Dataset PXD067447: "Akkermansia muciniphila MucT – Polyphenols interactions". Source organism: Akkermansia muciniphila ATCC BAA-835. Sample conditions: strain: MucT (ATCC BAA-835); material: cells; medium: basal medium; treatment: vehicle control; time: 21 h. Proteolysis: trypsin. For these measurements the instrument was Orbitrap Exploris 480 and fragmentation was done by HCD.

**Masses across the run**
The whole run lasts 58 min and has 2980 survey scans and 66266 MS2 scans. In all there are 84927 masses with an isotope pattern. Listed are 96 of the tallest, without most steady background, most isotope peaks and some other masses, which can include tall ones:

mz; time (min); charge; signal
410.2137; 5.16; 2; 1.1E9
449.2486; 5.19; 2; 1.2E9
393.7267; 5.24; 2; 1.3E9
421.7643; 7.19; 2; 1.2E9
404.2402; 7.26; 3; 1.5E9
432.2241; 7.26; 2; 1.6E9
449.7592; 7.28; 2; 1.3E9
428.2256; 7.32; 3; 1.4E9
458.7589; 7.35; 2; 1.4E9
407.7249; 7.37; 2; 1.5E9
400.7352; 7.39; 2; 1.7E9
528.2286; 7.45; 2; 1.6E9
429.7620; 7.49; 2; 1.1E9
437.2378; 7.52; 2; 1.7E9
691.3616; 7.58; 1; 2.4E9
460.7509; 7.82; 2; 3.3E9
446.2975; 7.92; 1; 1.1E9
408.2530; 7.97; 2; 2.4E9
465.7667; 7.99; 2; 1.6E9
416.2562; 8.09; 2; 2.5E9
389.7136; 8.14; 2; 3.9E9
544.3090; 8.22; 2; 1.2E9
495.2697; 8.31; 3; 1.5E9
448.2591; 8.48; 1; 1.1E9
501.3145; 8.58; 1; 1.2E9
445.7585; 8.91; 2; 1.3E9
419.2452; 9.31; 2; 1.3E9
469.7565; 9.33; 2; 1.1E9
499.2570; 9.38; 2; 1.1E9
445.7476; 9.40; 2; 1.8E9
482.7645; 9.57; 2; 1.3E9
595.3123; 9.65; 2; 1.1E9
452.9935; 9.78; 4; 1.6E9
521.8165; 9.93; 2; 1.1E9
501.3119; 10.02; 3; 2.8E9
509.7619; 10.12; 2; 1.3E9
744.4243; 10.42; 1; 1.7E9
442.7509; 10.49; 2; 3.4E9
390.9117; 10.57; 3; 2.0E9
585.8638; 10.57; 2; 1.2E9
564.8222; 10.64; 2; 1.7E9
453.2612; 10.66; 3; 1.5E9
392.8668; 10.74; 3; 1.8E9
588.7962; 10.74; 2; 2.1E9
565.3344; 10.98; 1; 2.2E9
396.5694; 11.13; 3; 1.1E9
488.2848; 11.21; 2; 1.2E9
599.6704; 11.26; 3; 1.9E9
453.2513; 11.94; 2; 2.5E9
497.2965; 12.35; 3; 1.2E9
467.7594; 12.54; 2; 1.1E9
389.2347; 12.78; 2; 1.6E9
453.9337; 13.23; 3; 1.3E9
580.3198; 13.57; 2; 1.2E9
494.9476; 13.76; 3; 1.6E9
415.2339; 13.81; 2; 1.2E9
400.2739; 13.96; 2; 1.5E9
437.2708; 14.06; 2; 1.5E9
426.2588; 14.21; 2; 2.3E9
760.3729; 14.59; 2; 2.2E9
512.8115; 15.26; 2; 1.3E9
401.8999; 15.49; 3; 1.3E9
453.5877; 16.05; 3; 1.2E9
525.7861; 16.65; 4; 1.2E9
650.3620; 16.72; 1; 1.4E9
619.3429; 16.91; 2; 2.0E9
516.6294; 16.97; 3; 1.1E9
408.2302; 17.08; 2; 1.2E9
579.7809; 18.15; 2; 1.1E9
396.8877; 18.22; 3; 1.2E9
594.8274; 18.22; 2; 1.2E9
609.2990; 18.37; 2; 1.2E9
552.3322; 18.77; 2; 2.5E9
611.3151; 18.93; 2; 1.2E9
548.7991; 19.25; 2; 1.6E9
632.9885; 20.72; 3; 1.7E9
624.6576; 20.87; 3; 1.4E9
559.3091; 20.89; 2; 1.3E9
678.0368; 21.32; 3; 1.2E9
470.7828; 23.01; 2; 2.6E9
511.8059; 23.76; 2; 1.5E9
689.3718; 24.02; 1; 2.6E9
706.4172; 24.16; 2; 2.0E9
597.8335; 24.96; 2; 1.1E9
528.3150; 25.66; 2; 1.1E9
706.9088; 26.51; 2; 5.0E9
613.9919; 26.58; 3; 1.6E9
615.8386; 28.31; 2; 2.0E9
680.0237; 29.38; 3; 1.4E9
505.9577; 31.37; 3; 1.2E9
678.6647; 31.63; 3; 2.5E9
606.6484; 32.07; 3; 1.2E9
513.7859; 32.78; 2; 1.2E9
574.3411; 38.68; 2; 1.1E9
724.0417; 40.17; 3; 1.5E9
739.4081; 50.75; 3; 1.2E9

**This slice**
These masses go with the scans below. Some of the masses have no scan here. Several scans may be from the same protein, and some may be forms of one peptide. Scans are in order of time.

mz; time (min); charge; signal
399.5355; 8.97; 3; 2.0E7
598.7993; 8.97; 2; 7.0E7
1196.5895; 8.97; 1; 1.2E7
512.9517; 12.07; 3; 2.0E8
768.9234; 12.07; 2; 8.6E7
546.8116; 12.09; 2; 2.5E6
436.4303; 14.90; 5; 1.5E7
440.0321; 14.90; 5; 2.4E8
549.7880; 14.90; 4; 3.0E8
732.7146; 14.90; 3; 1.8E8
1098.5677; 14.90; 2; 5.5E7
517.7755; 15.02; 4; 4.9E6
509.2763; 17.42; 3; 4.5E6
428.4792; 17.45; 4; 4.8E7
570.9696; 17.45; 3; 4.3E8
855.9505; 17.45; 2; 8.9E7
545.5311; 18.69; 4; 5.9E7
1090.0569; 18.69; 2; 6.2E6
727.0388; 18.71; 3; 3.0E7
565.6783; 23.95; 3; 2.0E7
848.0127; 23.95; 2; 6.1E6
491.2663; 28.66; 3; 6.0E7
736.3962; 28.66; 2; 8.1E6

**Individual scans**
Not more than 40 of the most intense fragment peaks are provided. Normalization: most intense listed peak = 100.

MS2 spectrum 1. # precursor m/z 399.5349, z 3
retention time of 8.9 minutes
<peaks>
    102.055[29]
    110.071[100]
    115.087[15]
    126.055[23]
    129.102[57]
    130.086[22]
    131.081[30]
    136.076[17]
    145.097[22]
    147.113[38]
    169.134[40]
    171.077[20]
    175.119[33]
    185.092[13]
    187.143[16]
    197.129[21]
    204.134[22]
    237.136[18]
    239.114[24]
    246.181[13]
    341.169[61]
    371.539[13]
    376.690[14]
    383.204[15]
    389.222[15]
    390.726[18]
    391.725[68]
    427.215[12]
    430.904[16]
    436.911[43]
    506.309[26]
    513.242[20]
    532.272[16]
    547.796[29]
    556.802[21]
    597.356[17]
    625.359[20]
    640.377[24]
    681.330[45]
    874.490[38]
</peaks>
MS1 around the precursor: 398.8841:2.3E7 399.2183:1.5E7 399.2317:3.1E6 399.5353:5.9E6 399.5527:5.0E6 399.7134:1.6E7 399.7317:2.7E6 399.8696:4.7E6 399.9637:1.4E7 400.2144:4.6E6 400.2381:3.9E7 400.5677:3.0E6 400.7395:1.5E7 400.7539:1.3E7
Interpretation: ETITAPAHGDGK - 99%
Labelled peaks: 147.113 -> y1 +K | 204.134 -> y2 +G | 513.242 -> y5 +HGD | 681.330 -> y7 +PA | 341.169 -> y7++ | 376.690 -> y8++ +A | 427.215 -> y9++ +T | 129.102 -> y1-H2O | 130.086 -> y1-NH3 | 102.055 -> a1 | 110.071 -> imm. H

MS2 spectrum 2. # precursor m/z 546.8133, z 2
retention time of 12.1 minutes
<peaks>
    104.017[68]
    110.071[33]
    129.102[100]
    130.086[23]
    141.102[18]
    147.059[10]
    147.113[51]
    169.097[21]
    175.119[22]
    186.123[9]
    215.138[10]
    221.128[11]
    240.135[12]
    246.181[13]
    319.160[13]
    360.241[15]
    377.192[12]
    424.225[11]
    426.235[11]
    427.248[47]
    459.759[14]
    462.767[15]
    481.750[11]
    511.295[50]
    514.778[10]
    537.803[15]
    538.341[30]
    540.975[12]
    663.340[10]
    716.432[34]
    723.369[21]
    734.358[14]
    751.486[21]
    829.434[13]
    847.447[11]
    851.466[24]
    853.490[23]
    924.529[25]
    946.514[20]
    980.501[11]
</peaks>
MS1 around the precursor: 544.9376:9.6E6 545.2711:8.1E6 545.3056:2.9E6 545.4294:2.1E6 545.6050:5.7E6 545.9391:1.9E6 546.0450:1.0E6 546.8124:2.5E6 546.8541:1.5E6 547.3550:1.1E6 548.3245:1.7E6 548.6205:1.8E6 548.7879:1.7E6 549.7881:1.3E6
Interpretation: APAHGDGKLVK - 99%
Labelled peaks: 147.113 -> y1 +K | 246.181 -> y2 +V | 716.432 -> y7 | 853.490 -> y8 +H | 427.248 -> y8++ | 924.529 -> y9 +A | 462.767 -> y9++ | 511.295 -> y10++ +P | 169.097 -> b2 +AP | 240.135 -> b3 +A | 377.192 -> b4 +H | 734.358 -> b8 | 847.447 -> b9 +L | 424.225 -> b9++ | 946.514 -> b10 +V | 129.102 -> y1-H2O | 130.086 -> y1-NH3 | 829.434 -> b9-H2O | 141.102 -> a2 | 537.803 -> precursor-H2O++ | 186.123 -> internal GK | 110.071 -> imm. H

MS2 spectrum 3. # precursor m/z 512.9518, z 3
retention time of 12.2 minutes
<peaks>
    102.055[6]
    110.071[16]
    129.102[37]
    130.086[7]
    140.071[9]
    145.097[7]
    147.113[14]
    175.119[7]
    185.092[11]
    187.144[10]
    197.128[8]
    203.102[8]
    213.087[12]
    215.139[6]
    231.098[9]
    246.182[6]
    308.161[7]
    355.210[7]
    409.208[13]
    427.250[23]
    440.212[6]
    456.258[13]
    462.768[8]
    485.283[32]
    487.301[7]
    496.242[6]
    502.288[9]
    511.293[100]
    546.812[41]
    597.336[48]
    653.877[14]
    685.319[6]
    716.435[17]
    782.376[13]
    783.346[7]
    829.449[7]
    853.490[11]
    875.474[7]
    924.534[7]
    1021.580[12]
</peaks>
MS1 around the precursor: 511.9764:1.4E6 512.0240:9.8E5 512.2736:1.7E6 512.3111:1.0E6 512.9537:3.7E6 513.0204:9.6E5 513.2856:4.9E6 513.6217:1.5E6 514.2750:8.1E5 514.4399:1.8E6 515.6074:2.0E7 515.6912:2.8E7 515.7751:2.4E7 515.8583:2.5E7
Compared with scan 1, this peptide measures about 340.25 Da heavier. Shared peaks include scan 1's y1. Moved by the same mass, divided by the ion's charge: that scan's y5 to 853.490 (y8 here), y7 to 1021.580 (y10 here), y7++ to 511.293 (y10++ here), y8++ to 546.812 (y11++ here), y9++ to 597.336 (y12++ here).
Interpretation: ETITAPAHGDGKLVK - 99%
Labelled peaks: 147.113 -> y1 +K | 246.182 -> y2 +V | 716.435 -> y7 | 853.490 -> y8 +H | 427.250 -> y8++ | 924.534 -> y9 +A | 462.768 -> y9++ | 1021.580 -> y10 +P | 511.293 -> y10++ | 546.812 -> y11++ +A | 597.336 -> y12++ +T | 653.877 -> y13++ +I | 231.098 -> b2 +ET | 129.102 -> y1-H2O | 130.086 -> y1-NH3 | 502.288 -> y10-H2O++ | 213.087 -> b2-H2O | 102.055 -> a1 | 203.102 -> a2 | 187.144 -> internal TI-CO | 197.128 -> internal TI-H2O | 215.139 -> internal TI | 110.071 -> imm. H

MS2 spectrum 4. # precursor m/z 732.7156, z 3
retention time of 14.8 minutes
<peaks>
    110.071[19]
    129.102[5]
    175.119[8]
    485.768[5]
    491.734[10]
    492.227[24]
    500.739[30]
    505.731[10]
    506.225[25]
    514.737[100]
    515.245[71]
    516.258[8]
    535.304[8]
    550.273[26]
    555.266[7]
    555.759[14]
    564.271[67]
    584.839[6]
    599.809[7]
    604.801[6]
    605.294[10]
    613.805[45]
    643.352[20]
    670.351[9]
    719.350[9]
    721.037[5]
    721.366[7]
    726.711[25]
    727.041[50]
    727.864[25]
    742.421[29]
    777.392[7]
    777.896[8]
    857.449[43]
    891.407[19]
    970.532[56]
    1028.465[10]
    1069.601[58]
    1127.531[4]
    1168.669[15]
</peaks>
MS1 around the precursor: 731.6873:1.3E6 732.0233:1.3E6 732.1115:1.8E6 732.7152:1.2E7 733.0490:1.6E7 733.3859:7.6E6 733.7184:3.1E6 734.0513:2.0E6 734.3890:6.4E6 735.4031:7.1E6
Interpretation: QSGGRGQYGHVVIDVKPNER - 90%
Labelled peaks: 175.119 -> y1 +R | 643.352 -> y5 | 742.421 -> y6 +V | 857.449 -> y7 +D | 970.532 -> y8 +I | 485.768 -> y8++ | 1069.601 -> y9 +V | 535.304 -> y9++ | 1168.669 -> y10 +V | 584.839 -> y10++ | 891.407 -> b9 | 1028.465 -> b10 +H | 514.737 -> b10++ | 1127.531 -> b11 +V | 564.271 -> b11++ | 613.805 -> b12++ +V | 670.351 -> b13++ +I | 727.864 -> b14++ +D | 777.392 -> b15++ +V | 505.731 -> b10-H2O++ | 506.225 -> b10-NH3++ | 555.266 -> b11-H2O++ | 555.759 -> b11-NH3++ | 604.801 -> b12-H2O++ | 605.294 -> b12-NH3++ | 719.350 -> b14-NH3++ | 726.711 -> precursor-H2O+++ | 727.041 -> precursor-NH3+++ | 110.071 -> imm. H | 777.896 -> b15++ M+1

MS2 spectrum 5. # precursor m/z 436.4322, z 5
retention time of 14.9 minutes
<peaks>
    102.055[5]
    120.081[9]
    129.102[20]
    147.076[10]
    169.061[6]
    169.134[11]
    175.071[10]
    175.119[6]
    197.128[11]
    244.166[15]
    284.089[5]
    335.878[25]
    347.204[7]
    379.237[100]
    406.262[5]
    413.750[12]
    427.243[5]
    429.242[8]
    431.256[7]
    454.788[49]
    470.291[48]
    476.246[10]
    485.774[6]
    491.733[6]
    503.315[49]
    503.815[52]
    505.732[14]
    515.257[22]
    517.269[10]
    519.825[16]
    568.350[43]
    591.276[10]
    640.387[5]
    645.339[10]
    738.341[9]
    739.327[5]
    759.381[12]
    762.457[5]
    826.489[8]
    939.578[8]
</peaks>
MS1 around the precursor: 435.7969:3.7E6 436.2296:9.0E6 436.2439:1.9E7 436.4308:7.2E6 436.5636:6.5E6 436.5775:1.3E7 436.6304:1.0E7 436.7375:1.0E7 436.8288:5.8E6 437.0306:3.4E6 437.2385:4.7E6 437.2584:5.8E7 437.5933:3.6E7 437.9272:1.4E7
Interpretation: QS[Dehydrated]GGRGQYGHVVIDVKPNER - 35%; or none of these - 65%
Labelled peaks: 175.119 -> y1 +R | 515.257 -> y4 +PNE | 485.774 -> y8++ | 505.732 -> b10++ | 759.381 -> b15-H2O++ | 102.055 -> imm. E

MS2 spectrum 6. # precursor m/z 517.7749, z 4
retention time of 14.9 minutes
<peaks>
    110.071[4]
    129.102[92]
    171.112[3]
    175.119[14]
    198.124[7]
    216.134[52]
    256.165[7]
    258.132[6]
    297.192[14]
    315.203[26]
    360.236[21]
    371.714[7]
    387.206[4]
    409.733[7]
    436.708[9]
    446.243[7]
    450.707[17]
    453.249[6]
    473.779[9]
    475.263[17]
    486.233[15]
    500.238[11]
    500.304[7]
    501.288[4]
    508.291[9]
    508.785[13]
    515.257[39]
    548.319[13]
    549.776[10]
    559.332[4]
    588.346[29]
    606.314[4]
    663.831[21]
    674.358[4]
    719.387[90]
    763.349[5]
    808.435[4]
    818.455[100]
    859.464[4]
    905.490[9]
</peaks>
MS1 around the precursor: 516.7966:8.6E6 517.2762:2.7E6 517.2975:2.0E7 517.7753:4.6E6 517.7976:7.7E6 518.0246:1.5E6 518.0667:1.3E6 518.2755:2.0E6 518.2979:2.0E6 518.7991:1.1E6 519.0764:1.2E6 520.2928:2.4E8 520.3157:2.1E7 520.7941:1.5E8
Compared with scan 4, this peptide measures about 128.05 Da lighter. Shared peaks include scan 4's y1. Moved by the same mass, divided by the ion's charge: that scan's b9 to 763.349 (b8 here), b10++ to 450.707 (b9++ here), b11++ to 500.238 (b10++ here), b12++ to 549.776 (b11++ here), b13++ to 606.314 (b12++ here).
Interpretation: SGGRGQYGHVVIDVKPNER - 90%
Labelled peaks: 175.119 -> y1 +R | 515.257 -> y4 +PNE | 258.132 -> y4++ | 371.714 -> y6++ +VK | 763.349 -> b8 | 450.707 -> b9++ +H | 500.238 -> b10++ +V | 549.776 -> b11++ +V | 606.314 -> b12++ +I | 663.831 -> b13++ +D | 110.071 -> imm. H

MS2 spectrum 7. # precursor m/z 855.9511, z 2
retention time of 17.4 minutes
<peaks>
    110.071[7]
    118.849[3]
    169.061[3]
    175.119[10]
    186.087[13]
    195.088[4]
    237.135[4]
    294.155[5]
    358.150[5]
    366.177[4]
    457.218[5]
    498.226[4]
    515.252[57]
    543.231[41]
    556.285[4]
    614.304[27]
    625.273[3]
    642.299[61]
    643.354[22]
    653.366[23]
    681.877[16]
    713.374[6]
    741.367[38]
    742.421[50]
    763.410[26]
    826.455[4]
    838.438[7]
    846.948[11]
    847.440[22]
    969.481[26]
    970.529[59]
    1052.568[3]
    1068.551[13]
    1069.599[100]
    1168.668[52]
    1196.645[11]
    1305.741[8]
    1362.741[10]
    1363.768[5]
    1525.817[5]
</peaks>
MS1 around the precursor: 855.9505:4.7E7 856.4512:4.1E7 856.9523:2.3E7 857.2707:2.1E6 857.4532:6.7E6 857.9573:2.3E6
Compared with scan 4, this peptide measures about 485.24 Da lighter. The peaks in common include that scan's y1, y5, y6, y8, y9 and y10. Moved by the same mass: that scan's b10 to 543.231 (b5 here), b11 to 642.299 (b6 here).
Interpretation: GQYGHVVIDVKPNER - 99%
Labelled peaks: 175.119 -> y1 +R | 515.252 -> y4 +PNE | 643.354 -> y5 +K | 742.421 -> y6 +V | 970.529 -> y8 +ID | 1069.599 -> y9 +V | 1168.668 -> y10 +V | 653.366 -> y11++ +H | 1362.741 -> y12 +G | 681.877 -> y12++ | 1525.817 -> y13 +Y | 763.410 -> y13++ | 186.087 -> b2 +GQ | 543.231 -> b5 +YGH | 642.299 -> b6 +V | 741.367 -> b7 +V | 969.481 -> b9 +ID | 1068.551 -> b10 +V | 1196.645 -> b11 +K | 498.226 -> y4-NH3 | 1052.568 -> y9-NH3 | 169.061 -> b2-NH3 | 625.273 -> b6-NH3 | 614.304 -> a6 | 713.374 -> a7 | 846.948 -> precursor-H2O++ | 847.440 -> precursor-NH3++ | 195.088 -> internal GH | 237.135 -> internal HV | 294.155 -> internal GHV | 358.150 -> internal YGH | 457.218 -> internal YGHV | 110.071 -> imm. H

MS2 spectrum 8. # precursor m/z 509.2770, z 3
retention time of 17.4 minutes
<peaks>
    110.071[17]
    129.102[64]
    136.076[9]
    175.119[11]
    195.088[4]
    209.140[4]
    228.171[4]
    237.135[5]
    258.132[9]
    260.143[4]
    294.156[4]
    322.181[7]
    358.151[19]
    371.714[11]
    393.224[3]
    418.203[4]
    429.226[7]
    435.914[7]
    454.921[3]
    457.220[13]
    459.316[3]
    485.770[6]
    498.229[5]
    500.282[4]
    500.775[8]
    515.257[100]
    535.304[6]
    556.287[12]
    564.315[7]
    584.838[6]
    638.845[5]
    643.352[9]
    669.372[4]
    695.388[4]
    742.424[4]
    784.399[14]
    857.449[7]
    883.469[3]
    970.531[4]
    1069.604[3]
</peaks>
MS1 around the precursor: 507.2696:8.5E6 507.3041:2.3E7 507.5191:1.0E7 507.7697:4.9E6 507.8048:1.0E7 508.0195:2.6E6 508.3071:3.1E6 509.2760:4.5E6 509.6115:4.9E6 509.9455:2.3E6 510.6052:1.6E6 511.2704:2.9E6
Compared with scan 7, this peptide measures about 185.08 Da lighter. Recurring here: scan 7's y1, y4, y5, y6, y8 and y9. Shifted by that mass: scan 7's b5 to 358.151 (b3 here), b6 to 457.220 (b4 here), b7 to 556.287 (b5 here), b9 to 784.399 (b7 here), b10 to 883.469 (b8 here).
Interpretation: YGHVVIDVKPNER - 99%
Labelled peaks: 175.119 -> y1 +R | 418.203 -> y3 +NE | 515.257 -> y4 +P | 258.132 -> y4++ | 643.352 -> y5 +K | 322.181 -> y5++ | 742.424 -> y6 +V | 371.714 -> y6++ | 857.449 -> y7 +D | 429.226 -> y7++ | 970.531 -> y8 +I | 485.770 -> y8++ | 1069.604 -> y9 +V | 535.304 -> y9++ | 584.838 -> y10++ +V | 435.914 -> y11+++ +H | 454.921 -> y12+++ +G | 358.151 -> b3 +YGH | 457.220 -> b4 +V | 556.287 -> b5 +V | 669.372 -> b6 +I | 784.399 -> b7 +D | 883.469 -> b8 +V | 498.229 -> y4-NH3 | 195.088 -> internal GH | 209.140 -> internal HV-CO | 228.171 -> internal VK | 237.135 -> internal HV | 294.156 -> internal GHV | 393.224 -> internal GHVV | 110.071 -> imm. H | 136.076 -> imm. Y

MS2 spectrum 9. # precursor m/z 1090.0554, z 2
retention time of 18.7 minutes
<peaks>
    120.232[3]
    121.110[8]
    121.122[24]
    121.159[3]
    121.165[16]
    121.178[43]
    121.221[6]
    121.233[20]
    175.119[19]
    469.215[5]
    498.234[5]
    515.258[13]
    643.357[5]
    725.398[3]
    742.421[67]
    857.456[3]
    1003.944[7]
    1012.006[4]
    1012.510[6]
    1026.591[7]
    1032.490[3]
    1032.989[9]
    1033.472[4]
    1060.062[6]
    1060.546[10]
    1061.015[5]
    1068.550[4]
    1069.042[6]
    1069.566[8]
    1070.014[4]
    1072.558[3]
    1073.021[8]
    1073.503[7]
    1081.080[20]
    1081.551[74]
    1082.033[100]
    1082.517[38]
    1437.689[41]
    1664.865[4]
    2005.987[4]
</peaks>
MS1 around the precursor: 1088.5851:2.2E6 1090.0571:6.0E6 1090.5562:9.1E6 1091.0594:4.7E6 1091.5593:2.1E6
Compared with scan 4, the neutral mass is about 17.03 Da lighter. Shared peaks include scan 4's y1, y5, y6 and y7.
Interpretation: [Gln->pyro-Glu]-QSGGRGQYGHVVIDVKPNER - 90%
Labelled peaks: 175.119 -> y1 +R | 515.258 -> y4 +PNE | 643.357 -> y5 +K | 742.421 -> y6 +V | 857.456 -> y7 +D | 469.215 -> b5 | 1437.689 -> b14 | 1664.865 -> b16 +VK | 498.234 -> y4-NH3 | 725.398 -> y6-NH3 | 1081.551 -> precursor-NH3++

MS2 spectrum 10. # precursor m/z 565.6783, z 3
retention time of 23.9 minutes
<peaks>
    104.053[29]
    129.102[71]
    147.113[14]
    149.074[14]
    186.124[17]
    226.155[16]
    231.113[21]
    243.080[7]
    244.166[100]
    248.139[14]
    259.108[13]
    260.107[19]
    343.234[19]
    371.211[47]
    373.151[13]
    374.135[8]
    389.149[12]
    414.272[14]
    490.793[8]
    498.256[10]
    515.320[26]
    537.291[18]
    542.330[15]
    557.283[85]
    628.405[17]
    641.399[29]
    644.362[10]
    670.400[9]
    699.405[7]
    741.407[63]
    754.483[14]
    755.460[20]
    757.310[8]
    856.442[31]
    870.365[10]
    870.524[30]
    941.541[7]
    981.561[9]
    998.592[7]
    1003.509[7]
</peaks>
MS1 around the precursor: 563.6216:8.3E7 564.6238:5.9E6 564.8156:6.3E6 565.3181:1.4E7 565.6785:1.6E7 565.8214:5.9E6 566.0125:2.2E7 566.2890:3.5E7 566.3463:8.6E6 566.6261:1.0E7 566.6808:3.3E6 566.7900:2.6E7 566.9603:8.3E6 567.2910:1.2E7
Interpretation: GKGLTIENKIVGGAIPK - 99%
Labelled peaks: 147.113 -> y1 +K | 244.166 -> y2 +P | 542.330 -> y6 | 641.399 -> y7 +V | 754.483 -> y8 +I | 670.400 -> y13++ | 755.460 -> y15++ +GL | 186.124 -> b2 +GK | 699.405 -> b7 | 941.541 -> b9 +NK | 129.102 -> y1-H2O | 226.155 -> y2-H2O
Likely co-fragmented peptide: MQEILTAPVK (2+), giving 260.107 -> b2 | 343.234 -> y3 | 389.149 -> b3 | 414.272 -> y4 | 515.320 -> y5 | 628.405 -> y6 | 870.524 -> y8 | 998.592 -> y9

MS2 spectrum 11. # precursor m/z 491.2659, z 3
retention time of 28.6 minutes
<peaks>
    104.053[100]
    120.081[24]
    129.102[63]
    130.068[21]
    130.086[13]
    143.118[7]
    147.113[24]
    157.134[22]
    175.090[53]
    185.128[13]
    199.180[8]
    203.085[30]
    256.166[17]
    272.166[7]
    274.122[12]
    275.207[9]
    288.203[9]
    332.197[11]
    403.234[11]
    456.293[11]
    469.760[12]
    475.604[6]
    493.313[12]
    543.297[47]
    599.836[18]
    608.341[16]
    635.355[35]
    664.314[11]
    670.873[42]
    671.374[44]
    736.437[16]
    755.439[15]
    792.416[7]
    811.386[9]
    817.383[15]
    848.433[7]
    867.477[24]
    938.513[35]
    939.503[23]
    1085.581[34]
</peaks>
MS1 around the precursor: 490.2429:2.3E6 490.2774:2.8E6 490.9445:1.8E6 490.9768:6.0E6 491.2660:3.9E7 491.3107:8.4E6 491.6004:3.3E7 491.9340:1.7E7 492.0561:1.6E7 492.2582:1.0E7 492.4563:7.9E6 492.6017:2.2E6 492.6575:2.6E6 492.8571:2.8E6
Interpretation: MAAIFAMKDAFKK - 99%
Labelled peaks: 147.113 -> y1 +K | 275.207 -> y2 +K | 493.313 -> y4 +AF | 608.341 -> y5 +D | 736.437 -> y6 +K | 867.477 -> y7 +M | 938.513 -> y8 +A | 469.760 -> y8++ | 1085.581 -> y9 +F | 543.297 -> y9++ | 599.836 -> y10++ +I | 635.355 -> y11++ +A | 670.873 -> y12++ +A | 203.085 -> b2 +MA | 274.122 -> b3 +A | 129.102 -> y1-H2O | 130.086 -> y1-NH3 | 175.090 -> a2 | 157.134 -> internal AI-CO | 185.128 -> internal AI | 256.166 -> internal AAI | 332.197 -> internal AIF | 403.234 -> internal AAIF | 104.053 -> imm. M | 120.081 -> imm. F | 671.374 -> y12++ M+1

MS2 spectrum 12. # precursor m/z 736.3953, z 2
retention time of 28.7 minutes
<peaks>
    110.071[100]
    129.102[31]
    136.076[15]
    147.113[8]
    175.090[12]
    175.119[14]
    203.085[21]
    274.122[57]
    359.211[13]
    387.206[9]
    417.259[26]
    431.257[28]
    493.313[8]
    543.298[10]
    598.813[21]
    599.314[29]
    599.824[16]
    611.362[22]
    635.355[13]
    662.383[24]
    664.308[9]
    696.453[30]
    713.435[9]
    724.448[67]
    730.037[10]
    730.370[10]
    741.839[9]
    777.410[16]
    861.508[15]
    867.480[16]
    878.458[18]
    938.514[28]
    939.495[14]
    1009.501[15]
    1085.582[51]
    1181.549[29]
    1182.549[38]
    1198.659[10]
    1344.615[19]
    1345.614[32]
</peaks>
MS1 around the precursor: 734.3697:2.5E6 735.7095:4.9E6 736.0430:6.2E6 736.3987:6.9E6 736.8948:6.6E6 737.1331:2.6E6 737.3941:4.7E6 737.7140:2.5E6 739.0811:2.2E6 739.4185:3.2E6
Same neutral mass as scan 11, at another charge and at about the same time. The peaks in common include that scan's b3, y1, y4, y7, y8, y9, y9++ and y11++.
Interpretation: MAAIFAMKDAFKK - 99%
Labelled peaks: 147.113 -> y1 +K | 493.313 -> y4 +AFK | 867.480 -> y7 +MKD | 938.514 -> y8 +A | 1085.582 -> y9 +F | 543.298 -> y9++ | 1198.659 -> y10 +I | 635.355 -> y11++ +A | 203.085 -> b2 +MA | 274.122 -> b3 +A | 387.206 -> b4 +I | 129.102 -> y1-H2O | 175.090 -> a2 | 359.211 -> a4
Likely co-fragmented peptide: NRLINLHYGDMTDSSSLIR (3+), giving 175.119 -> y1 | 611.362 -> b5 | 662.383 -> y6 | 724.448 -> b6 | 777.410 -> y7 | 861.508 -> b7 | 878.458 -> y8 | 1009.501 -> y9 | 1181.549 -> y11 | 1344.615 -> y12

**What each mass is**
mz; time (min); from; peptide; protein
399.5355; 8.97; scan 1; ETITAPAHGDGK; fusA
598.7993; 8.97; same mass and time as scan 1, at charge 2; ETITAPAHGDGK; fusA
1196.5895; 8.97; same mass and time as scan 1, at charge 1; ETITAPAHGDGK; fusA
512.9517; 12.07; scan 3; ETITAPAHGDGKLVK; fusA
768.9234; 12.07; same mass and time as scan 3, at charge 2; ETITAPAHGDGKLVK; fusA
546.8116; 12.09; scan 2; APAHGDGKLVK; fusA
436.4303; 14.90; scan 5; QS[Dehydrated]GGRGQYGHVVIDVKPNER (only a guess); fusA, if the peptide is right
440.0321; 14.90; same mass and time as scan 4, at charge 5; QSGGRGQYGHVVIDVKPNER; fusA
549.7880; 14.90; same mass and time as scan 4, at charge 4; QSGGRGQYGHVVIDVKPNER; fusA
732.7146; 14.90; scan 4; QSGGRGQYGHVVIDVKPNER; fusA
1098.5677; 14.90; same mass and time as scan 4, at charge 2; QSGGRGQYGHVVIDVKPNER; fusA
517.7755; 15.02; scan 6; SGGRGQYGHVVIDVKPNER; fusA
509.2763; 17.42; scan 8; YGHVVIDVKPNER; fusA
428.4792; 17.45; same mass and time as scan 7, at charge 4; GQYGHVVIDVKPNER; fusA
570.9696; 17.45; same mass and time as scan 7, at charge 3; GQYGHVVIDVKPNER; fusA
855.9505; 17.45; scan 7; GQYGHVVIDVKPNER; fusA
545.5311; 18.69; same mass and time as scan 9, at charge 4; [Gln->pyro-Glu]-QSGGRGQYGHVVIDVKPNER; fusA
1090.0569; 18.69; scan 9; [Gln->pyro-Glu]-QSGGRGQYGHVVIDVKPNER; fusA
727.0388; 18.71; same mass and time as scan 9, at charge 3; [Gln->pyro-Glu]-QSGGRGQYGHVVIDVKPNER; fusA
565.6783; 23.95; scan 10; GKGLTIENKIVGGAIPK; fusA
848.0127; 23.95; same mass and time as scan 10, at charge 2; GKGLTIENKIVGGAIPK; fusA
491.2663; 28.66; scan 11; MAAIFAMKDAFKK; fusA
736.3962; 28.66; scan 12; MAAIFAMKDAFKK; fusA

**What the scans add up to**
- Scans 1, 2, 3, 4, 6, 7, 8, 9, 10, 11 and 12: 9 peptides of Elongation factor G (fusA, B2UMU2). These scans cover residues 507-558 and 606-618 of its 715 residues. Scan 5 may belong here too.